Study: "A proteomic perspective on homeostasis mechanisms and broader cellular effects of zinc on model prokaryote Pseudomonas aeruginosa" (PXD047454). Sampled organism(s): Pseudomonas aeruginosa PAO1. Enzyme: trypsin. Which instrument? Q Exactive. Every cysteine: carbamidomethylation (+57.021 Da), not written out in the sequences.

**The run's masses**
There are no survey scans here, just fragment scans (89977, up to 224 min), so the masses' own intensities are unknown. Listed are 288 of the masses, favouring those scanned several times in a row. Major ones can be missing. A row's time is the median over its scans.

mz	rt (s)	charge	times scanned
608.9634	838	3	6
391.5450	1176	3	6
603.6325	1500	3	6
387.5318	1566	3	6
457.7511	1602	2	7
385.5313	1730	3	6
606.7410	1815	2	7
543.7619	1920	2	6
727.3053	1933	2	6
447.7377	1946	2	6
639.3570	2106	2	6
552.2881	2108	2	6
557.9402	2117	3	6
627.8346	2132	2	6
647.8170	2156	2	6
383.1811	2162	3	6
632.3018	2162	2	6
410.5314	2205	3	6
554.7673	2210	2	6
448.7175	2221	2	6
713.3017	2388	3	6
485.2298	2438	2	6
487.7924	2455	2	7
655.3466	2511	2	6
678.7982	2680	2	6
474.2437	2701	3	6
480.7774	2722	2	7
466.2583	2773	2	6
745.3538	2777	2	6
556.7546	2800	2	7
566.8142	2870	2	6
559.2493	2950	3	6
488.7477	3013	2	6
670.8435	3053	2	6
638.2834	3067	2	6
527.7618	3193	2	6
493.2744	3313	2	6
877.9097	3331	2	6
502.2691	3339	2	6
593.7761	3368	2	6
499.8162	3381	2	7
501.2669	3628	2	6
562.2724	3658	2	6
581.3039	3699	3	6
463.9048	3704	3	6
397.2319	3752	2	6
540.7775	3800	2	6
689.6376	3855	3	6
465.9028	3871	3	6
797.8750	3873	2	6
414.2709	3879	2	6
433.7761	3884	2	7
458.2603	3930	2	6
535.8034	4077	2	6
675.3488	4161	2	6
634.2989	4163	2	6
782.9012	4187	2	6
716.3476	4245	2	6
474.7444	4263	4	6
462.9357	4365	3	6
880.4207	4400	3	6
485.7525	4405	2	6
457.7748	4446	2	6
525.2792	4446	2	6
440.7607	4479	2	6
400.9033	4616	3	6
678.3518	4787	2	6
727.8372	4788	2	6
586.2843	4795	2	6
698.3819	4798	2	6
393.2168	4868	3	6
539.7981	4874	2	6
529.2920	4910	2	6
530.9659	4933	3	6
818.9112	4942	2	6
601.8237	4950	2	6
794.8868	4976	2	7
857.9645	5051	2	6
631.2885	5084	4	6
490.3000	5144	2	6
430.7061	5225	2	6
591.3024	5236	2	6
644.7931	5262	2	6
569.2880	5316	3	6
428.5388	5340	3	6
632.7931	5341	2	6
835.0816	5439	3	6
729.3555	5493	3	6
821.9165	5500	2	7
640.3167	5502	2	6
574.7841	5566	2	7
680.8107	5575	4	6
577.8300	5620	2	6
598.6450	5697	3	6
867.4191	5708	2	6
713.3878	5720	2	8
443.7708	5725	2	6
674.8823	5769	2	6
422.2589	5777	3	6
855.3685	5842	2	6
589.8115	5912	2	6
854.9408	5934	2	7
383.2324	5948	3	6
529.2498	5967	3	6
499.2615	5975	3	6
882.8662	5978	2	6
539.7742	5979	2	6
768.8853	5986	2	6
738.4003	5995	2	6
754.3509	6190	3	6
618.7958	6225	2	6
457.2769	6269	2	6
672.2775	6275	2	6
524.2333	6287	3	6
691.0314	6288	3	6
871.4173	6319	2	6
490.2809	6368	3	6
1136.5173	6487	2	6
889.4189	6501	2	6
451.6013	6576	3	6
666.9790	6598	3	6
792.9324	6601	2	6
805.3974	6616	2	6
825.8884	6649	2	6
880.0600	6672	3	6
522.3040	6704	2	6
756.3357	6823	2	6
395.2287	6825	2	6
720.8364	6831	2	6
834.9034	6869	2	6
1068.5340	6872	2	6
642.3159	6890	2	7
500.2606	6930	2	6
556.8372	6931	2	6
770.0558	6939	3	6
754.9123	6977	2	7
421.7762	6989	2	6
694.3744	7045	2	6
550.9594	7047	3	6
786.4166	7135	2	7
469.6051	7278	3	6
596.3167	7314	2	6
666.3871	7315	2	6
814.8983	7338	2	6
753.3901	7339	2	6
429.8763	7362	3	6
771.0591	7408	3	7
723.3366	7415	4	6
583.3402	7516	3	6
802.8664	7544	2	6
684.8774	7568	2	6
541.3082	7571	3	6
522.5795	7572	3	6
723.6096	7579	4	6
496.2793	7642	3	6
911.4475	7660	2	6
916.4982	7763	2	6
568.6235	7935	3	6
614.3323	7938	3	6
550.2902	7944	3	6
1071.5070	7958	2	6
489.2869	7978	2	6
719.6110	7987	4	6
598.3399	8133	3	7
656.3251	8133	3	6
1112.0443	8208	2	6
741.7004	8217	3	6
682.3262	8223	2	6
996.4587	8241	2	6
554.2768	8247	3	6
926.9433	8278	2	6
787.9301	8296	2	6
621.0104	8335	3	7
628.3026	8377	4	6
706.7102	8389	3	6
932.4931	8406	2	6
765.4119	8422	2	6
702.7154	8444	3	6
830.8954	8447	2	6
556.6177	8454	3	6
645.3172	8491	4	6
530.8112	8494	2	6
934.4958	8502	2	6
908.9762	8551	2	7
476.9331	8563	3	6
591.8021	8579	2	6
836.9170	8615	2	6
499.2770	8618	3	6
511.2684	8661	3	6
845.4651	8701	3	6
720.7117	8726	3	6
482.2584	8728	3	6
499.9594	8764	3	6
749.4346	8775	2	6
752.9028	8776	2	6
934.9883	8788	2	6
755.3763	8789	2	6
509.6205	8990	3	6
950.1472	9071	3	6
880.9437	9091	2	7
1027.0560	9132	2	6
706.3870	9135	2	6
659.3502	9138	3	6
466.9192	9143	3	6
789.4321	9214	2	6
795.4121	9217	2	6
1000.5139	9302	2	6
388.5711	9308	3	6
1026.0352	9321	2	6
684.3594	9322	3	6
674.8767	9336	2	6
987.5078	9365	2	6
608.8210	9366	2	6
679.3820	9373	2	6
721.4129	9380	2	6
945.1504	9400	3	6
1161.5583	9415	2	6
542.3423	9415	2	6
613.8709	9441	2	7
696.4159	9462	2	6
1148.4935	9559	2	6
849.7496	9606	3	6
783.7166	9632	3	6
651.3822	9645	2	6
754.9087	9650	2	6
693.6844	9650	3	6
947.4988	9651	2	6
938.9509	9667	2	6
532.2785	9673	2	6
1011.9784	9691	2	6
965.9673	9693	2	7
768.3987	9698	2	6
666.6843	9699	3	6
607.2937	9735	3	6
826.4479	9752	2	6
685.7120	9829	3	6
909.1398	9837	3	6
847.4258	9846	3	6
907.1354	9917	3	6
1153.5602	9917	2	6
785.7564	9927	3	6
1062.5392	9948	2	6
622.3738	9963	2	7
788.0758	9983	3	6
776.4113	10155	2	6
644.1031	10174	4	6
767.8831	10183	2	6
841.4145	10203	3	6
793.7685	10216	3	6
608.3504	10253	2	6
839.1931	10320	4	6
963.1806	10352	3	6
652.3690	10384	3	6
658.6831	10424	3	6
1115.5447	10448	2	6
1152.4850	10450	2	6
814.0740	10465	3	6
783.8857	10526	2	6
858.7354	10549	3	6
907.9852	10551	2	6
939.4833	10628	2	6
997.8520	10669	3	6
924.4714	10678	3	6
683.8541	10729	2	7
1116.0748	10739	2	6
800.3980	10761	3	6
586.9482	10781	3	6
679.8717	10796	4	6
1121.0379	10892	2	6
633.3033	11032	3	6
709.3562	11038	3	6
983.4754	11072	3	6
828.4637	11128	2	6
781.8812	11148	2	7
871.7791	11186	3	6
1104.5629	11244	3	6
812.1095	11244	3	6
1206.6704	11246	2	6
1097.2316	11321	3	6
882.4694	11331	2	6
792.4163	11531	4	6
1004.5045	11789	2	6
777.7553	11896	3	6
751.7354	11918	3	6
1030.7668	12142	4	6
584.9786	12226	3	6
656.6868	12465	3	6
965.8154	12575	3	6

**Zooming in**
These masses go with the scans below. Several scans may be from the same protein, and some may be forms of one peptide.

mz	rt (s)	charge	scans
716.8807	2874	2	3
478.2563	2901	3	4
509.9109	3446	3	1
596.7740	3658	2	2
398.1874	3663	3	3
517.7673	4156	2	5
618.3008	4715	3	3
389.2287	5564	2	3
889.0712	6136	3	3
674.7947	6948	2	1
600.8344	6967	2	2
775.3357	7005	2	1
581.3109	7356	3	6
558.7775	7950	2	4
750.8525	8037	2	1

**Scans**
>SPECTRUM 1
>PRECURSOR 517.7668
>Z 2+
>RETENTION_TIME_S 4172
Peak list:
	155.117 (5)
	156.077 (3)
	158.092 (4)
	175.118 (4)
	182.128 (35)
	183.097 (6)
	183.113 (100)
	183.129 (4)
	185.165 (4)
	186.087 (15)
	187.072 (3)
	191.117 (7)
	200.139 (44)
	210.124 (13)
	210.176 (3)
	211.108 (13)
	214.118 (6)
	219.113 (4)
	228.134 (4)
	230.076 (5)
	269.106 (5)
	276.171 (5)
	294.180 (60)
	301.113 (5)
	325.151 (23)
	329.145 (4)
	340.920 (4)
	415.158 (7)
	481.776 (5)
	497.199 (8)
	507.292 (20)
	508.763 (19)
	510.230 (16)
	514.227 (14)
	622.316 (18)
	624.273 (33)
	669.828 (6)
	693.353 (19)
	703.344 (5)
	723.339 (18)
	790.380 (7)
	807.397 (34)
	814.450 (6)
Peak labels: 294.180 -> y2+ +FK, 507.292 -> y4+ +NV, 622.316 -> y5+ +D, 693.353 -> y6+ +A, 807.397 -> y7+ +N, 228.134 -> b2+ +QV, 276.171 -> y2-H2O+, 210.124 -> b2-H2O+, 211.108 -> b2-NH3+, 325.151 -> b3-NH3+, 510.230 -> b5-H2O+, 624.273 -> b6-H2O+, 723.339 -> b7-H2O+, 200.139 -> a2+, 508.763 -> precursor-H2O++, 158.092 -> internal-NA-CO, 186.087 -> internal-NA, 187.072 -> internal-AD, 214.118 -> internal-VN, 230.076 -> internal-DN, 301.113 -> internal-NAD, 329.145 -> internal-DNV, 415.158 -> internal-NADN
Call: QVNADNVFK, 99%

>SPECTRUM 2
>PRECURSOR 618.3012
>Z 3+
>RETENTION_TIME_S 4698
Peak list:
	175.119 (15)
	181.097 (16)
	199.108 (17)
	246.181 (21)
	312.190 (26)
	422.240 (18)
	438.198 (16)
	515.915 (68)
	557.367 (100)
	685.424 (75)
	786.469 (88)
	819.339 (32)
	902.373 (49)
Peak labels: 246.181 -> y2+ +VK, 557.367 -> y5+ +PTI, 685.424 -> y7+ +GA, 786.469 -> y8+ +T, 819.339 -> b8+, 902.373 -> b9-H2O+, 181.097 -> internal-PT-H2O, 199.108 -> internal-PT, 312.190 -> internal-PTI
Call: FADHGAGYTM(ox)TGAPTIVK, 90%

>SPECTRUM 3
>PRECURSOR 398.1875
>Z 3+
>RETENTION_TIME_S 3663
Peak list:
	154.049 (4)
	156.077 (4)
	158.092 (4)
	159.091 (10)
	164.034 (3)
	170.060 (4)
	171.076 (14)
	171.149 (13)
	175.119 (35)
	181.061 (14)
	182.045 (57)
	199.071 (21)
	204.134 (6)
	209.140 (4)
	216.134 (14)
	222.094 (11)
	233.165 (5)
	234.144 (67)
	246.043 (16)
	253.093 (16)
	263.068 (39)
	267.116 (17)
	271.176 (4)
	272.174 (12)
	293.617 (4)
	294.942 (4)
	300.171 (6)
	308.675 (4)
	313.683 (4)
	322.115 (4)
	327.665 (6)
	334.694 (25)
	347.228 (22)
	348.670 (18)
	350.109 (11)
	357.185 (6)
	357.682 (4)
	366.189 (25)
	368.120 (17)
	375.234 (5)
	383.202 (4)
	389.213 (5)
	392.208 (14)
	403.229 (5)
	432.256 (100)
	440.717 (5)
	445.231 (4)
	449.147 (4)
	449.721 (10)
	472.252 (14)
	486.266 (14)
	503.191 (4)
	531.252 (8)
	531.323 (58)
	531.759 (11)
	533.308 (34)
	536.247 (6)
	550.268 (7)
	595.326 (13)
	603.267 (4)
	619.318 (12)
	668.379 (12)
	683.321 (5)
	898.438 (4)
Peak labels: 175.119 -> y1+ +R, 375.234 -> y3+ +SL, 432.256 -> y4+ +G, 531.323 -> y5+ +V, 668.379 -> y6+ +H, 334.694 -> y6++, 392.208 -> y7++ +D, 898.438 -> y8+ +D, 449.721 -> y8++, 531.252 -> y9++ +Y, 158.092 -> y1-NH3+, 271.176 -> y2-NH3+, 383.202 -> y7-H2O++, 440.717 -> y8-H2O++, 267.116 -> a2+, 368.120 -> internal-DDH
Call: MYDDHVGSLR, 90%

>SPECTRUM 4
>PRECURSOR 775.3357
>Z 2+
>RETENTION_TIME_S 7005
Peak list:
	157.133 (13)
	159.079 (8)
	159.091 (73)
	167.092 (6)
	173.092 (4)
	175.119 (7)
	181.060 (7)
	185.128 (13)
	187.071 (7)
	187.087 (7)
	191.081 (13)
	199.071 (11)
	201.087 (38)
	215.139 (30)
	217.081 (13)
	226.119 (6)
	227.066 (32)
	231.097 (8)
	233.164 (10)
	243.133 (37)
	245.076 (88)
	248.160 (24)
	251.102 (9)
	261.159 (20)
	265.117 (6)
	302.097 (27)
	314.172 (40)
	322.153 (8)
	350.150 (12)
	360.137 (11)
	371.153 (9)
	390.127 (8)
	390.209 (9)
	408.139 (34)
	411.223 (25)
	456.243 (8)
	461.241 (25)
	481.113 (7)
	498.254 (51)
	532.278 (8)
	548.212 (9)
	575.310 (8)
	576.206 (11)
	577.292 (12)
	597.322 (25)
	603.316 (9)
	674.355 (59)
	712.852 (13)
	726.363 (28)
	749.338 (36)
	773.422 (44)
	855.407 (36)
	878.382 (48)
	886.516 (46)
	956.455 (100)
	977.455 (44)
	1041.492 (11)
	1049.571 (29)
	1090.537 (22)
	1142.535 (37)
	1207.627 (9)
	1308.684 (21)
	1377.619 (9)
Peak labels: 248.160 -> y2+ +TK, 411.223 -> y3+ +Y, 498.254 -> y4+ +S, 597.322 -> y5+ +V, 726.363 -> y6+ +E, 855.407 -> y7+ +E, 956.455 -> y8+ +T, 1142.535 -> y9+ +W, 245.076 -> b2+ +ED, 408.139 -> b3+ +Y, 227.066 -> b2-H2O+, 390.127 -> b3-H2O+, 576.206 -> b4-H2O+, 217.081 -> a2+, 231.097 -> internal-TE, 251.102 -> internal-SY, 265.117 -> internal-YT, 322.153 -> internal-YW-CO, 350.150 -> internal-YW, 360.137 -> internal-TEE, 159.091 -> imm W
Call: EDYWTEEVSYTK, 99%
Likely interfering peptide: IETGTYLVAAAATGGR [z=2] - 175.119 -> y1+, 243.133 -> b2+, 390.209 -> y4+, 532.278 -> y6+, 603.316 -> y7+, 674.355 -> y8+, 773.422 -> y9+, 1049.571 -> y11+, 1308.684 -> y14+

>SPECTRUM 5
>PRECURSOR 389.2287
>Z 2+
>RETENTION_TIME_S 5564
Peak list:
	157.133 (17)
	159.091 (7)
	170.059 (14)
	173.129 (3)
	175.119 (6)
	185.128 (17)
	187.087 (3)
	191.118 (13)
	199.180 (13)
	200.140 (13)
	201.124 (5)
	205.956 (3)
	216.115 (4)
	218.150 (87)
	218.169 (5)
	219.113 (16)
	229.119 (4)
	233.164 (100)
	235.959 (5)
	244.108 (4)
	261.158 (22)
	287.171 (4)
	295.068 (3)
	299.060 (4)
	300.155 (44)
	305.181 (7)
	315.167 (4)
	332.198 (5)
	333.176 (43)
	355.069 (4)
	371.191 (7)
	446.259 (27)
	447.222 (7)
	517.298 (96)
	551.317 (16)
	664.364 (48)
Peak labels: 218.150 -> y2+ +AK, 333.176 -> y3+ +D, 446.259 -> y4+ +L, 517.298 -> y5+ +A, 664.364 -> y6+ +F, 261.158 -> b2+ +LF, 332.198 -> b3+ +A, 200.140 -> y2-H2O+, 201.124 -> y2-NH3+, 315.167 -> y3-H2O+, 233.164 -> a2+, 157.133 -> internal-AL-CO, 185.128 -> internal-AL, 191.118 -> internal-FA-CO, 219.113 -> internal-FA, 229.119 -> internal-LD, 300.155 -> internal-ALD, 371.191 -> internal-ALDA, 447.222 -> internal-FALD
Call: LFALDAK, 99%

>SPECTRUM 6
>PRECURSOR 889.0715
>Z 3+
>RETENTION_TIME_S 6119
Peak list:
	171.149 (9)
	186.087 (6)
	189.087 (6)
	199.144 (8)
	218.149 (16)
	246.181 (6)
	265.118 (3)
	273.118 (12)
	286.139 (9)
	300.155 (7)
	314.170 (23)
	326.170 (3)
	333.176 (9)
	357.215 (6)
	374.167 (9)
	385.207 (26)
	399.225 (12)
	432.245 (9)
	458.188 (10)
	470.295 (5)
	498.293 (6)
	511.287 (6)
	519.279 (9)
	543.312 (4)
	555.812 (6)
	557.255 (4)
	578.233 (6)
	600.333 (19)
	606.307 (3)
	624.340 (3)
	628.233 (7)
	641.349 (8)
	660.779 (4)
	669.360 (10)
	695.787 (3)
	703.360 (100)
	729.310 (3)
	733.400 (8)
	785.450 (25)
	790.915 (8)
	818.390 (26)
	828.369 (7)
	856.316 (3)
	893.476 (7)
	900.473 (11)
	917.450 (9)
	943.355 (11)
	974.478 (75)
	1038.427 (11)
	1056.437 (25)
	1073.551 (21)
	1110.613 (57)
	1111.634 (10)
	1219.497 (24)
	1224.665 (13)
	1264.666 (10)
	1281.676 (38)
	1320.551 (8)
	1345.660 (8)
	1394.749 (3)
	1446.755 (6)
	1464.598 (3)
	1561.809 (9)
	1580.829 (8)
Peak labels: 246.181 -> y2+ +VK, 432.245 -> y4+ +GE, 519.279 -> y5+ +S, 606.307 -> y6+ +S, 703.360 -> y7+ +P, 818.390 -> y8+ +D, 917.450 -> y9+ +V, 974.478 -> y10+ +G, 1073.551 -> y11+ +V, 1345.660 -> y14+ +SGQ, 578.233 -> b6+, 856.316 -> b8+ +YD, 943.355 -> b9+ +S, 1056.437 -> b10+ +L, 1219.497 -> b11+ +Y, 1320.551 -> b12+ +T, 660.779 -> b12++, 1464.598 -> b14+ +SG, 357.215 -> y3-H2O+, 1038.427 -> b10-H2O+, 695.787 -> b13-NH3++, 186.087 -> internal-GQ, 189.087 -> internal-TS, 265.118 -> internal-YT, 273.118 -> internal-SGQ, 286.139 -> internal-GEV, 374.167 -> internal-TSGQ, 458.188 -> internal-PSSGE, 557.255 -> internal-PSSGEV, 628.233 -> internal-PHDYD
Call: GGNPHDYDSLYTSGQVGVDPSSGEVK, 99%
Likely interfering peptide: VVDALGNPIDGKGPIDAK [z=2] - 199.144 -> b2+, 218.149 -> y2+, 314.170 -> b3+, 333.176 -> y3+, 385.207 -> b4+, 498.293 -> b5+, 543.312 -> y5+, 600.333 -> y6+, 669.360 -> b7+, 785.450 -> y8+, 900.473 -> y9+, 1110.613 -> y11+, 1224.665 -> y12+, 1281.676 -> y13+, 1580.829 -> y16+

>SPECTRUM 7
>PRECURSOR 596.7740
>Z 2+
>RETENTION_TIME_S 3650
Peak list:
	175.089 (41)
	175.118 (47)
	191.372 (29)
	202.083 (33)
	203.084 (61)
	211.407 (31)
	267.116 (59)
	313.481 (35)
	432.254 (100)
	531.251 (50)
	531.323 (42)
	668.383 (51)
Same neutral mass as scan 3, in a different charge state and at about the same time. The peaks in common include that scan's y1+, y4+, y5+, y6+ and y9++.
Peak labels: 175.118 -> y1+ +R, 432.254 -> y4+ +GSL, 531.323 -> y5+ +V, 668.383 -> y6+ +H, 531.251 -> y9++ +YDD, 267.116 -> a2+
Call: MYDDHVGSLR, 99%

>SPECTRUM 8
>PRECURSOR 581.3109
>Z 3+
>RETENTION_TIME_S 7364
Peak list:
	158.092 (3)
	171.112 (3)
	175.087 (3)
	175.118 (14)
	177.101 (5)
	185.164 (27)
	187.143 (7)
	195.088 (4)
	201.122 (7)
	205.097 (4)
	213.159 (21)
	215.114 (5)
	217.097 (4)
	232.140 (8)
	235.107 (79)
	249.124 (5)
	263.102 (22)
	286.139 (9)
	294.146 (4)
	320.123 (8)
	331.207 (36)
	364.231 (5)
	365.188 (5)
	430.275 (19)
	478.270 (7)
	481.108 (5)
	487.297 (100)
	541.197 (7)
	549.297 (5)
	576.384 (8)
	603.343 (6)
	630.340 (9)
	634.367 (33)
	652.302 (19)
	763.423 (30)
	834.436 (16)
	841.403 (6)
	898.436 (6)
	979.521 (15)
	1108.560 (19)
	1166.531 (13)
Peak labels: 175.118 -> y1+ +R, 232.140 -> y2+ +G, 331.207 -> y3+ +V, 430.275 -> y4+ +V, 487.297 -> y5+ +G, 634.367 -> y6+ +F, 1166.531 -> y12+, 652.302 -> y13++ +H, 213.159 -> b2+ +VL, 576.384 -> b5+ +LIH, 979.521 -> b10+, 1108.560 -> b11+ +E, 158.092 -> y1-NH3+, 215.114 -> y2-NH3+, 185.164 -> a2+, 177.101 -> internal-FG-CO, 195.088 -> internal-HG, 205.097 -> internal-FG, 364.231 -> internal-LIH
Call: VLLIHGSSGDEFGVVGR, 99%

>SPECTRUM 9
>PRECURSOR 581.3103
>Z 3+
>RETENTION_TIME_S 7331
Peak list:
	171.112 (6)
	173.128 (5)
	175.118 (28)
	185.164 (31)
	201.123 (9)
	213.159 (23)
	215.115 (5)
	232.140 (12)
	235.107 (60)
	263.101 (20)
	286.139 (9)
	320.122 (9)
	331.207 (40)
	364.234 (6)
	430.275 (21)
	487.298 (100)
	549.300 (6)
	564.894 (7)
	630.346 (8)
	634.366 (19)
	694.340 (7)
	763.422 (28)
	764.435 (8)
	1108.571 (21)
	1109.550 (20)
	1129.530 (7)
The same precursor as scan 8. Shared peaks include that scan's b2+, b11+, y1+, y2+, y3+, y4+, y5+ and y6+.
Peak labels: 175.118 -> y1+ +R, 232.140 -> y2+ +G, 331.207 -> y3+ +V, 430.275 -> y4+ +V, 487.298 -> y5+ +G, 634.366 -> y6+ +F, 213.159 -> b2+ +VL, 1108.571 -> b11+, 215.115 -> y2-NH3+, 185.164 -> a2+, 364.234 -> internal-LIH
Call: VLLIHGSSGDEFGVVGR, 99%

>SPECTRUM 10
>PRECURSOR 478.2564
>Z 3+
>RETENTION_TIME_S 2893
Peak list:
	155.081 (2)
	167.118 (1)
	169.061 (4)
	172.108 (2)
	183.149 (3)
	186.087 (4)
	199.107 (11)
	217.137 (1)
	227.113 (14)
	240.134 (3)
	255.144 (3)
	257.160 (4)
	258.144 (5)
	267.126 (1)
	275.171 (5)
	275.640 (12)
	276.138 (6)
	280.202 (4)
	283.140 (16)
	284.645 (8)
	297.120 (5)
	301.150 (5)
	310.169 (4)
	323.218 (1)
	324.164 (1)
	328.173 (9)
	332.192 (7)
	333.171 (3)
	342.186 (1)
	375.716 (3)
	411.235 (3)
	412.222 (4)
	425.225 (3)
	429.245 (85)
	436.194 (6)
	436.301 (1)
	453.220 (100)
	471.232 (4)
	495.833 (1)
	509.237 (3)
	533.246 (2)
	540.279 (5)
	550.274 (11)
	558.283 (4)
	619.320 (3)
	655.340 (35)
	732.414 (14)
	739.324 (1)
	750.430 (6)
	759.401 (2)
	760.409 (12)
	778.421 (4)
Peak labels: 275.171 -> y2+ +QK, 332.192 -> y3+ +G, 429.245 -> y4+ +P, 558.283 -> y5+ +E, 655.340 -> y6+ +P, 328.173 -> y6++, 471.232 -> b4+, 284.645 -> b5++ +P, 333.171 -> b6++ +P, 778.421 -> b7+ +L, 257.160 -> y2-H2O+, 258.144 -> y2-NH3+, 411.235 -> y4-H2O+, 412.222 -> y4-NH3+, 540.279 -> y5-H2O+, 169.061 -> b2-H2O+, 297.120 -> b3-H2O+, 453.220 -> b4-H2O+, 227.113 -> b4-H2O++, 550.274 -> b5-H2O+, 275.640 -> b5-H2O++, 324.164 -> b6-H2O++, 760.409 -> b7-H2O+, 750.430 -> a7+, 155.081 -> internal-PG, 186.087 -> internal-GQ, 283.140 -> internal-PGQ, 342.186 -> internal-GQR, 509.237 -> internal-PEPGQ
Call: EGQRPPLPEPGQK, 99%

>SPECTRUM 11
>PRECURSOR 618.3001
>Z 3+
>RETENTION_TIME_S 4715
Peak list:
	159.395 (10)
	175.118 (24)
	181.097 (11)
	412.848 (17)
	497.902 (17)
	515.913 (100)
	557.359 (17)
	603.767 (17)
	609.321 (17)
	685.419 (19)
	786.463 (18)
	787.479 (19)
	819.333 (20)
Same precursor as scan 2 and at about the same time. The peaks in common include that scan's b8+, y5+, y7+ and y8+.
Peak labels: 557.359 -> y5+, 685.419 -> y7+ +GA, 786.463 -> y8+ +T, 819.333 -> b8+
Call: FADHGAGYTM(ox)TGAPTIVK, 60%; alternatively something else, 40%

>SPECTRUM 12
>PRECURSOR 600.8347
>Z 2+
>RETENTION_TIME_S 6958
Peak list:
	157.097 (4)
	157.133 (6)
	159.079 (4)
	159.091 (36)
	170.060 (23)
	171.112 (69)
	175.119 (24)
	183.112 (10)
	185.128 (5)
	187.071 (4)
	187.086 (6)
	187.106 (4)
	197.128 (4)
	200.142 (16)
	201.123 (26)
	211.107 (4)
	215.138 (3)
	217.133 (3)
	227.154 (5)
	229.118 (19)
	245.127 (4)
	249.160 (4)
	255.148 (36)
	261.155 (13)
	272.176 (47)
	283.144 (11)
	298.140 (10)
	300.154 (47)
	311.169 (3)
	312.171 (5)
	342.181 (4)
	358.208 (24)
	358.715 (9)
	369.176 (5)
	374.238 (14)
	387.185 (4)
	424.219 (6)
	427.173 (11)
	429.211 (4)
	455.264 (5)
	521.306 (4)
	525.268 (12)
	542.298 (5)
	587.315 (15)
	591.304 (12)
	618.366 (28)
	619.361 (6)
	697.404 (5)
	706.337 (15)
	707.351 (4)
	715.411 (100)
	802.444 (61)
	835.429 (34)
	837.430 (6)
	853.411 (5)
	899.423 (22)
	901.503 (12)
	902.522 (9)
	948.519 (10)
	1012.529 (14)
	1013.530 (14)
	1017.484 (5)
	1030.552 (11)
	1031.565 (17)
Peak labels: 261.155 -> y3+ +GGK, 374.238 -> y4+ +L, 521.306 -> y5+ +F, 618.366 -> y6+ +P, 715.411 -> y7+ +P, 358.208 -> y7++, 802.444 -> y8+ +S, 901.503 -> y9+ +V, 1030.552 -> y10+ +E, 171.112 -> b2+ +AV, 300.154 -> b3+ +E, 187.106 -> y2-NH3+, 1013.530 -> y10-NH3+, 201.123 -> internal-VE-CO, 211.107 -> internal-VE-H2O, 217.133 -> internal-PF-CO, 229.118 -> internal-VE, 245.127 -> internal-PF, 342.181 -> internal-PPF, 429.211 -> internal-SPPF, 455.264 -> internal-PPFL
Call: AVEVSPPFLGGK, 99%

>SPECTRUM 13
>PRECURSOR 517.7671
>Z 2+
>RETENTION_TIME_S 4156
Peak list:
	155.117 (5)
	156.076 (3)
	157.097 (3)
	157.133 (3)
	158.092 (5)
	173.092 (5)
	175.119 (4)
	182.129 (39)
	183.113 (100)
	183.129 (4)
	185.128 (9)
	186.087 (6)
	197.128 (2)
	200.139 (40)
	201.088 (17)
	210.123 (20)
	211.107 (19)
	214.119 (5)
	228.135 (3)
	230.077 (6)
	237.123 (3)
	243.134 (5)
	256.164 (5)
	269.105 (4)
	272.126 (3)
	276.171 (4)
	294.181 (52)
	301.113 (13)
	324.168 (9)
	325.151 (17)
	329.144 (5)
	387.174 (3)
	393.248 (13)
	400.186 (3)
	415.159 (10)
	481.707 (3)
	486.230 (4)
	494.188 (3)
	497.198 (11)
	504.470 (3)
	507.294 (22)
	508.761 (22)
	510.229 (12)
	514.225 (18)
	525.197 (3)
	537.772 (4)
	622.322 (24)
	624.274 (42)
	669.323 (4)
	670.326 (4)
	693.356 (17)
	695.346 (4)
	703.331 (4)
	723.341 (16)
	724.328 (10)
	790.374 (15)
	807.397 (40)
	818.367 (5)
The same precursor as scan 1 and at about the same time. Shared peaks include scan 1's b2+, y2+, y4+, y5+, y6+ and y7+.
Peak labels: 294.181 -> y2+ +FK, 393.248 -> y3+ +V, 507.294 -> y4+ +N, 622.322 -> y5+ +D, 693.356 -> y6+ +A, 807.397 -> y7+ +N, 228.135 -> b2+ +QV, 276.171 -> y2-H2O+, 790.374 -> y7-NH3+, 210.123 -> b2-H2O+, 211.107 -> b2-NH3+, 324.168 -> b3-H2O+, 325.151 -> b3-NH3+, 510.229 -> b5-H2O+, 624.274 -> b6-H2O+, 723.341 -> b7-H2O+, 724.328 -> b7-NH3+, 200.139 -> a2+, 508.761 -> precursor-H2O++, 158.092 -> internal-NA-CO, 186.087 -> internal-NA, 214.119 -> internal-VN, 230.077 -> internal-DN, 301.113 -> internal-NAD, 329.144 -> internal-DNV, 415.159 -> internal-NADN
Call: QVNADNVFK, 99%

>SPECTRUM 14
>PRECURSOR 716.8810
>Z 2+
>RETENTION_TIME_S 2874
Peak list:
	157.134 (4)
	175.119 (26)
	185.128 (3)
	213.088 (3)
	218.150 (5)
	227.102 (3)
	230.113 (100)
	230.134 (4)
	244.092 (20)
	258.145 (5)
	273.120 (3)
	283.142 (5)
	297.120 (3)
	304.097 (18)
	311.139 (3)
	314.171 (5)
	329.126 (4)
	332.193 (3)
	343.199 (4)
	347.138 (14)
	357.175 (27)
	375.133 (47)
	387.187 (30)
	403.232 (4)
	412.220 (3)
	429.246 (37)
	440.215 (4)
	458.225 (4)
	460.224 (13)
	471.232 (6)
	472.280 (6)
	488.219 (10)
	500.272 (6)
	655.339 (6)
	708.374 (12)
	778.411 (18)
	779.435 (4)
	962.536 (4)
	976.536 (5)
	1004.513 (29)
Same neutral mass as scan 10, in a different charge state and at about the same time. Recurring here: scan 10's b4+, b7+, y3+, y4+ and y6+.
Peak labels: 332.193 -> y3+ +GQK, 429.246 -> y4+ +P, 655.339 -> y6+ +PE, 962.536 -> y9+ +PPL, 471.232 -> b4+, 778.411 -> b7+ +PPL, 1004.513 -> b9+ +PE, 258.145 -> y2-NH3+, 412.220 -> y4-NH3+, 297.120 -> b3-H2O+, 708.374 -> precursor-NH3++, 283.142 -> internal-PGQ
Call: EGQRPPLPEPGQK, 90%

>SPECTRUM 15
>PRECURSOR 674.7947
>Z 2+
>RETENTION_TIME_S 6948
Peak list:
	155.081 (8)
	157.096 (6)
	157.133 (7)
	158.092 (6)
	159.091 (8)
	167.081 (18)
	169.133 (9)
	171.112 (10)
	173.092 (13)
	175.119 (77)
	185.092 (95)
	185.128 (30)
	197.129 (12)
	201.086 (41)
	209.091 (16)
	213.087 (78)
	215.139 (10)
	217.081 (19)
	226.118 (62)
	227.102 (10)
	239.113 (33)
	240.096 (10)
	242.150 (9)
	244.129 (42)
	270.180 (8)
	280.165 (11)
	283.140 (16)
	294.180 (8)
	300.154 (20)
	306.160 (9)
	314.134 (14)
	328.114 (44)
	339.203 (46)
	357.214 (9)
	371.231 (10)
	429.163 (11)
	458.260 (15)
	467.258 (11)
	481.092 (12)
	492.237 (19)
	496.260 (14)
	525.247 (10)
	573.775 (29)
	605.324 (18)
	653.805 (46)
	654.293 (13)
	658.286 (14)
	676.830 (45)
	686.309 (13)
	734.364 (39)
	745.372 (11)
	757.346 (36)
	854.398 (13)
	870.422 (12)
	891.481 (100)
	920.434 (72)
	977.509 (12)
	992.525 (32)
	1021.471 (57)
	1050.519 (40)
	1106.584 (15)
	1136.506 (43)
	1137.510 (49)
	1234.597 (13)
Peak labels: 175.119 -> y1+ +R, 306.160 -> y2+ +M, 492.237 -> y3+ +W, 605.324 -> y4+ +I, 734.364 -> y5+ +E, 920.434 -> y7+ +GE, 1021.471 -> y8+ +T, 1136.506 -> y9+ +D, 213.087 -> b2+ +DP, 328.114 -> b3+ +D, 429.163 -> b4+ +T, 158.092 -> y1-NH3+, 185.092 -> a2+, 314.134 -> internal-PDT, 159.091 -> imm W, 1137.510 -> y9+ iso1
Call: DPDTGEEIWMR, 99%

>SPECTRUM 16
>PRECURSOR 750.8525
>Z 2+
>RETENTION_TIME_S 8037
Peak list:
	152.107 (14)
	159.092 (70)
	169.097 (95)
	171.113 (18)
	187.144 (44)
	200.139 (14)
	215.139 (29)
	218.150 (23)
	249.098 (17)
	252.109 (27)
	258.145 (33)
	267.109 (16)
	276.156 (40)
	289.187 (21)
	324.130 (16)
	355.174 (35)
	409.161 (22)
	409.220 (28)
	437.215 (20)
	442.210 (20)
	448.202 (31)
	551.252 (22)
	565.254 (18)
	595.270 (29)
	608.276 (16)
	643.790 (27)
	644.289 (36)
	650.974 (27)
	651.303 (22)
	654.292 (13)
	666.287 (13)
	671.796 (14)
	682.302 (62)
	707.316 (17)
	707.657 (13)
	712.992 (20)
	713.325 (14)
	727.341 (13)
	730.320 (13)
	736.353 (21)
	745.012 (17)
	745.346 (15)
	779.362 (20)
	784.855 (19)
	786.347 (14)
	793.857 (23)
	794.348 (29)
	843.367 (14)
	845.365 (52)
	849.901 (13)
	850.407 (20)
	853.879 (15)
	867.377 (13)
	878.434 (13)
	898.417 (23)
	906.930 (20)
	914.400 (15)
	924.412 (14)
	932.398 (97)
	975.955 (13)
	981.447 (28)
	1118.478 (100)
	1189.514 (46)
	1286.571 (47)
Peak labels: 276.156 -> y2+ +EK, 448.202 -> y4+ +GD, 595.270 -> y5+ +F, 682.302 -> y6+ +S, 845.365 -> y7+ +Y, 932.398 -> y8+ +S, 1118.478 -> y9+ +W, 1189.514 -> y10+ +A, 1286.571 -> y11+ +P, 643.790 -> y11++, 215.139 -> b2+ +LT, 258.145 -> y2-H2O+, 187.144 -> a2+, 169.097 -> internal-PA, 355.174 -> internal-PAW, 442.210 -> internal-PAWS, 159.092 -> imm W, 644.289 -> y11++ iso1
Call: LTPAWSYSFGDEK, 99%

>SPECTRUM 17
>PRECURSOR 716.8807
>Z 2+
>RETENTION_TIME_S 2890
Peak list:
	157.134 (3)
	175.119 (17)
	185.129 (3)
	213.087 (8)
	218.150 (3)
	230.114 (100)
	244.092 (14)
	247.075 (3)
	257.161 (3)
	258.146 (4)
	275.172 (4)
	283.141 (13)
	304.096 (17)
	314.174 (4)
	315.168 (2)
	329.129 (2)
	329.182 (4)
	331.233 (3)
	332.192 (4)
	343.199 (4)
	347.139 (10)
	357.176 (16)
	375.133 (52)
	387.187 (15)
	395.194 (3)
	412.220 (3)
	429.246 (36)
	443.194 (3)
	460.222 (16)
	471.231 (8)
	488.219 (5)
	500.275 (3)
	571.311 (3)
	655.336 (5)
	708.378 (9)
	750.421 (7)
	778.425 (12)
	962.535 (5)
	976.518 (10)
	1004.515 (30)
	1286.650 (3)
The same neutral mass as scan 10, in a different charge state and at about the same time. The peaks in common include scan 10's b4+, b7+, y2+, y3+, y4+ and y6+.
Peak labels: 275.172 -> y2+ +QK, 332.192 -> y3+ +G, 429.246 -> y4+ +P, 655.336 -> y6+ +PE, 962.535 -> y9+ +PPL, 471.231 -> b4+, 778.425 -> b7+ +PPL, 1004.515 -> b9+ +PE, 1286.650 -> b12+ +PGQ, 257.161 -> y2-H2O+, 258.146 -> y2-NH3+, 315.168 -> y3-NH3+, 412.220 -> y4-NH3+, 750.421 -> y7-H2O+, 976.518 -> a9+, 283.141 -> internal-PGQ
Call: EGQRPPLPEPGQK, 99%

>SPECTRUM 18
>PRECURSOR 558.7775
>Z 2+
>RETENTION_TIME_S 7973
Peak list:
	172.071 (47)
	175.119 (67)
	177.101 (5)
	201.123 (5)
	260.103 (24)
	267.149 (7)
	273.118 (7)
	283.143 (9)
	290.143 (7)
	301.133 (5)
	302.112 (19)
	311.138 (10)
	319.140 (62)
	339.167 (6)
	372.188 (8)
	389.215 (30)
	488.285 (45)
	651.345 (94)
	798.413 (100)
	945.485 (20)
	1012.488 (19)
Peak labels: 175.119 -> y1+ +R, 290.143 -> y2+ +D, 389.215 -> y3+ +V, 488.285 -> y4+ +V, 651.345 -> y5+ +Y, 798.413 -> y6+ +F, 945.485 -> y7+ +F, 172.071 -> b2+ +NG, 319.140 -> b3+ +F, 273.118 -> y2-NH3+, 372.188 -> y3-NH3+, 301.133 -> b3-H2O+, 302.112 -> b3-NH3+, 283.143 -> internal-FY-CO, 311.138 -> internal-FY
Call: NGFFYVVDR, 99%

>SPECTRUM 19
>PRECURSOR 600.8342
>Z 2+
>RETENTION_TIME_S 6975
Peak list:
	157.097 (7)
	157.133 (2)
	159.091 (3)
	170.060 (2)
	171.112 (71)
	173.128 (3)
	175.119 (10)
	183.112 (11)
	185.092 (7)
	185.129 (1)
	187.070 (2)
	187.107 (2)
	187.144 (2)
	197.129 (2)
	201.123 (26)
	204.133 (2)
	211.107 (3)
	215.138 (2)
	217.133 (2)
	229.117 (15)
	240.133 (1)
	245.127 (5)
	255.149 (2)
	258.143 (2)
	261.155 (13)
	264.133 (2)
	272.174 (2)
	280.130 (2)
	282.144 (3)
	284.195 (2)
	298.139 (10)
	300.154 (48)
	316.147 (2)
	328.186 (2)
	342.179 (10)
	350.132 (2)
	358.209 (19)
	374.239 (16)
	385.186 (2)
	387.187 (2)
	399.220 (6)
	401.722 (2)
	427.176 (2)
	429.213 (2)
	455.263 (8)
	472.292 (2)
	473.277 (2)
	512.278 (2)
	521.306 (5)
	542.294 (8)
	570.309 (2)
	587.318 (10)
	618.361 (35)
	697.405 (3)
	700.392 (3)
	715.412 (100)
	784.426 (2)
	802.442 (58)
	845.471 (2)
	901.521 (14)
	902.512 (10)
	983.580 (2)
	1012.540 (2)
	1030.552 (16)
The same precursor as scan 12 and at about the same time. The peaks in common include scan 12's y3+, y4+, y5+, y6+, y7+, y7++, y8+ and y10+.
Peak labels: 204.133 -> y2+ +GK, 261.155 -> y3+ +G, 374.239 -> y4+ +L, 521.306 -> y5+ +F, 618.361 -> y6+ +P, 715.412 -> y7+ +P, 358.209 -> y7++, 802.442 -> y8+ +S, 401.722 -> y8++, 1030.552 -> y10+ +EV, 171.112 -> b2+ +AV, 300.154 -> b3+ +E, 399.220 -> b4+ +V, 187.107 -> y2-NH3+, 784.426 -> y8-H2O+, 1012.540 -> y10-H2O+, 282.144 -> b3-H2O+, 157.097 -> internal-SP-CO, 185.092 -> internal-SP, 201.123 -> internal-VE-CO, 211.107 -> internal-VE-H2O, 217.133 -> internal-PF-CO, 229.117 -> internal-VE, 245.127 -> internal-PF, 298.139 -> internal-EVS-H2O, 316.147 -> internal-EVS, 328.186 -> internal-VEV, 342.179 -> internal-PPF, 429.213 -> internal-SPPF, 455.263 -> internal-PPFL
Call: AVEVSPPFLGGK, 99%

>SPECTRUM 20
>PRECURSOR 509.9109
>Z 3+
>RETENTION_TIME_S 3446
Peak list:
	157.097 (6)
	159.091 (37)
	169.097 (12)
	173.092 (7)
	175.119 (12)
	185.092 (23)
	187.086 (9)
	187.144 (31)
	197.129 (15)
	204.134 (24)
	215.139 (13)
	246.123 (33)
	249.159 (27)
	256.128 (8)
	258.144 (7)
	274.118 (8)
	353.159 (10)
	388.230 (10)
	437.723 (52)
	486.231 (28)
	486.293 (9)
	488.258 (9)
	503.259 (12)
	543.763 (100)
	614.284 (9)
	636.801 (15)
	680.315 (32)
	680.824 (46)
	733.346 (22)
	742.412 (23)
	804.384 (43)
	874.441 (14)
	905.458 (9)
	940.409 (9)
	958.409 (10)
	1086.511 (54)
Peak labels: 204.134 -> y2+ +GK, 874.441 -> y8+, 437.723 -> y8++, 1086.511 -> y10+ +PD, 543.763 -> y10++, 636.801 -> y11++ +W, 680.315 -> y12++ +S, 169.097 -> b2+ +AP, 256.128 -> b3+ +S, 486.231 -> y9-H2O++, 157.097 -> internal-PS-CO, 185.092 -> internal-PS, 246.123 -> internal-SW-CO, 274.118 -> internal-SW, 159.091 -> imm W
Call: APSWPDDRNSPTGK, 90%
Likely interfering peptide: LTATEDAAAR [z=2] - 175.119 -> y1+, 215.139 -> b2+, 388.230 -> y4+, 503.259 -> y5+, 733.346 -> y7+, 804.384 -> y8+

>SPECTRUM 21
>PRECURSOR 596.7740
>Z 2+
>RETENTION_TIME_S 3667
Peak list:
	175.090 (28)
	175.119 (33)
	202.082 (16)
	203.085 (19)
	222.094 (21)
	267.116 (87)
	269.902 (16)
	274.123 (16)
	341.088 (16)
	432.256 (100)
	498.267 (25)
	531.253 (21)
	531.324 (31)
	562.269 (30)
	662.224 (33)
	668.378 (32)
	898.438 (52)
The same precursor as scan 7 and at about the same time. Recurring here: scan 7's y1+, y4+, y5+, y6+ and y9++.
Peak labels: 175.119 -> y1+ +R, 432.256 -> y4+ +GSL, 531.324 -> y5+ +V, 668.378 -> y6+ +H, 898.438 -> y8+ +DD, 531.253 -> y9++ +Y, 662.224 -> b5+, 267.116 -> a2+
Call: MYDDHVGSLR, 99%

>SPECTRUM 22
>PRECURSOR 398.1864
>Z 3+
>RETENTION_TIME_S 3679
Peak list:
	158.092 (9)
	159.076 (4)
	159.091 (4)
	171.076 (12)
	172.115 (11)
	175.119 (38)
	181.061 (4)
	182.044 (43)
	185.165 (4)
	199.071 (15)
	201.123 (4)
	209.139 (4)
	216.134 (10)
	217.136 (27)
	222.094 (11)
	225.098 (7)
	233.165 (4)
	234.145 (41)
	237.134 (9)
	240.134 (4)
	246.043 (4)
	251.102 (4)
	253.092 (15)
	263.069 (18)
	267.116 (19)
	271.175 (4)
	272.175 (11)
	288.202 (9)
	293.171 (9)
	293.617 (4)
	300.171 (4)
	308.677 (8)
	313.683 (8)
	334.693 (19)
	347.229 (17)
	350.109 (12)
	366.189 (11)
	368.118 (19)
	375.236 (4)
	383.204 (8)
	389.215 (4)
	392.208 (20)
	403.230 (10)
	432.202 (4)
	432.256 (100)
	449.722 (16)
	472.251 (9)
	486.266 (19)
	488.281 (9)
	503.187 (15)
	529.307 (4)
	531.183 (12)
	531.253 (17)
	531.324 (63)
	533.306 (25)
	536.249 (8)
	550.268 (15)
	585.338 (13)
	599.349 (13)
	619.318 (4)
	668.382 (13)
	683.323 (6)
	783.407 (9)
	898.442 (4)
Same precursor as scan 3 and at about the same time. Recurring here: that scan's y4+, y5+, y6+, y6++, y7++, y8+, y8++ and y9++.
Peak labels: 175.119 -> y1+ +R, 288.202 -> y2+ +L, 375.236 -> y3+ +S, 432.256 -> y4+ +G, 531.324 -> y5+ +V, 668.382 -> y6+ +H, 334.693 -> y6++, 783.407 -> y7+ +D, 392.208 -> y7++, 898.442 -> y8+ +D, 449.722 -> y8++, 531.253 -> y9++ +Y, 158.092 -> y1-NH3+, 271.175 -> y2-NH3+, 383.204 -> y7-H2O++, 267.116 -> a2+, 368.118 -> internal-DDH, 531.183 -> internal-YDDH
Call: MYDDHVGSLR, 99%

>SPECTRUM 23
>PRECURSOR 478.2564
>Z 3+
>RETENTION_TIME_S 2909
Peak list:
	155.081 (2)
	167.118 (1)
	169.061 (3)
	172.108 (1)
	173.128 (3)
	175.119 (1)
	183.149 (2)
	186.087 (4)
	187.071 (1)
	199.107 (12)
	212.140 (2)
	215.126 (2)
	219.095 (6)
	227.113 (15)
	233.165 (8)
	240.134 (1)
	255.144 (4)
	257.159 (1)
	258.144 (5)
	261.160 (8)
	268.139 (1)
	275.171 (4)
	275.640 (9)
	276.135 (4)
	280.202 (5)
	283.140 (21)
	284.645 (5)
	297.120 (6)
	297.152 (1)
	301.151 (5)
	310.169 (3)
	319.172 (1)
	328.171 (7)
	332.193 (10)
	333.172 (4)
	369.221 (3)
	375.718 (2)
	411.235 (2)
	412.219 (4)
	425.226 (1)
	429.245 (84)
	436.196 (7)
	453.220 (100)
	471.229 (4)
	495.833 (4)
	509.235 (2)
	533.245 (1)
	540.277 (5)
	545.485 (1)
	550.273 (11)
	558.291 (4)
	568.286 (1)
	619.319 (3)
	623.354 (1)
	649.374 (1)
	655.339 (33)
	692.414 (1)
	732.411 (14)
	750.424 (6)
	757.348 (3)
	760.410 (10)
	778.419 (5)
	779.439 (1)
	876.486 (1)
Same precursor as scan 10 and at about the same time. The peaks in common include scan 10's b6++, b7+, y2+, y3+, y4+, y5+, y6+ and y6++.
Peak labels: 275.171 -> y2+ +QK, 332.193 -> y3+ +G, 429.245 -> y4+ +P, 215.126 -> y4++, 558.291 -> y5+ +E, 655.339 -> y6+ +P, 328.171 -> y6++, 187.071 -> b2+ +EG, 471.229 -> b4+ +QR, 568.286 -> b5+ +P, 284.645 -> b5++, 333.172 -> b6++ +P, 778.419 -> b7+ +L, 257.159 -> y2-H2O+, 258.144 -> y2-NH3+, 411.235 -> y4-H2O+, 412.219 -> y4-NH3+, 540.277 -> y5-H2O+, 319.172 -> y6-H2O++, 169.061 -> b2-H2O+, 297.120 -> b3-H2O+, 453.220 -> b4-H2O+, 227.113 -> b4-H2O++, 550.273 -> b5-H2O+, 275.640 -> b5-H2O++, 276.135 -> b5-NH3++, 760.410 -> b7-H2O+, 750.424 -> a7+, 155.081 -> internal-PG, 186.087 -> internal-GQ, 283.140 -> internal-PGQ, 509.235 -> internal-PEPGQ
Call: EGQRPPLPEPGQK, 99%

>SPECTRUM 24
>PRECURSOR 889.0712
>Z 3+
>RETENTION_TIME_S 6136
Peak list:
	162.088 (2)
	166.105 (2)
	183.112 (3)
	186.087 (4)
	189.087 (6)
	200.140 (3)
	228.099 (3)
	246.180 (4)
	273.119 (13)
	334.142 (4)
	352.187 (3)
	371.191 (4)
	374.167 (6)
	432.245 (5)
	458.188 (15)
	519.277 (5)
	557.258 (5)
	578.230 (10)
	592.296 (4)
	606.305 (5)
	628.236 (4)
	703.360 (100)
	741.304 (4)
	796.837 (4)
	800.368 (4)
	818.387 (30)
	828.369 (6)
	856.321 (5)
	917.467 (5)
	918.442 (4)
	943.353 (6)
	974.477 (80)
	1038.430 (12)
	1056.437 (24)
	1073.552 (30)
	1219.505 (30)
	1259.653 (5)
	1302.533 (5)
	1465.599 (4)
Same precursor as scan 6 and at about the same time. Shared peaks include scan 6's y4+, y5+, y6+, y7+, y8+, y9+, y10+ and y11+.
Peak labels: 246.180 -> y2+ +VK, 432.245 -> y4+ +GE, 519.277 -> y5+ +S, 606.305 -> y6+ +S, 703.360 -> y7+ +P, 352.187 -> y7++, 818.387 -> y8+ +D, 917.467 -> y9+ +V, 974.477 -> y10+ +G, 1073.552 -> y11+ +V, 578.230 -> b6+, 741.304 -> b7+ +Y, 856.321 -> b8+ +D, 943.353 -> b9+ +S, 1056.437 -> b10+ +L, 1219.505 -> b11+ +Y, 796.837 -> b15++, 800.368 -> y8-H2O+, 592.296 -> y12-H2O++, 1038.430 -> b10-H2O+, 1302.533 -> b12-H2O+, 186.087 -> internal-GQ, 189.087 -> internal-TS, 273.119 -> internal-SGQ, 371.191 -> internal-VGVD, 374.167 -> internal-TSGQ, 458.188 -> internal-PSSGE, 557.258 -> internal-PSSGEV, 628.236 -> internal-PHDYD
Call: GGNPHDYDSLYTSGQVGVDPSSGEVK, 99%

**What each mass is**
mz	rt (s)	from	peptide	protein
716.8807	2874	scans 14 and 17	EGQRPPLPEPGQK	exaA
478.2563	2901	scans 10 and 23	EGQRPPLPEPGQK	exaA
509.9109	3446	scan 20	APSWPDDRNSPTGK	exaA
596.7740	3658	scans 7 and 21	MYDDHVGSLR	exaA
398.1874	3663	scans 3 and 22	MYDDHVGSLR	exaA
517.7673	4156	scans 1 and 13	QVNADNVFK	exaA
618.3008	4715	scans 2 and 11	FADHGAGYTM(ox)TGAPTIVK	exaA
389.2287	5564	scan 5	LFALDAK	exaA
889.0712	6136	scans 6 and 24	GGNPHDYDSLYTSGQVGVDPSSGEVK	exaA
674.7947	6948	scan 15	DPDTGEEIWMR	exaA
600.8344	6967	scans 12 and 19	AVEVSPPFLGGK	exaA
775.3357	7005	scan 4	EDYWTEEVSYTK	exaA
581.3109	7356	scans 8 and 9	VLLIHGSSGDEFGVVGR	exaA
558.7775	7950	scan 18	NGFFYVVDR	exaA
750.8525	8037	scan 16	LTPAWSYSFGDEK	exaA

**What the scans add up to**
- Scans 1, 2, 3, 4, 5, 6, 7, 8, 9, 10, 12, 13, 14, 15, 16, 17, 18, 19, 20, 21, 22, 23 and 24: 13 peptides of Quinoprotein ethanol dehydrogenase (exaA, Q9Z4J7). These scans cover residues 69-90, 114-120, 179-196, 203-219, 224-234, 257-270, 313-338, 379-387, 419-431, 435-446, 469-480 and 494-503 of its 623 residues. Scan 11 may belong here too.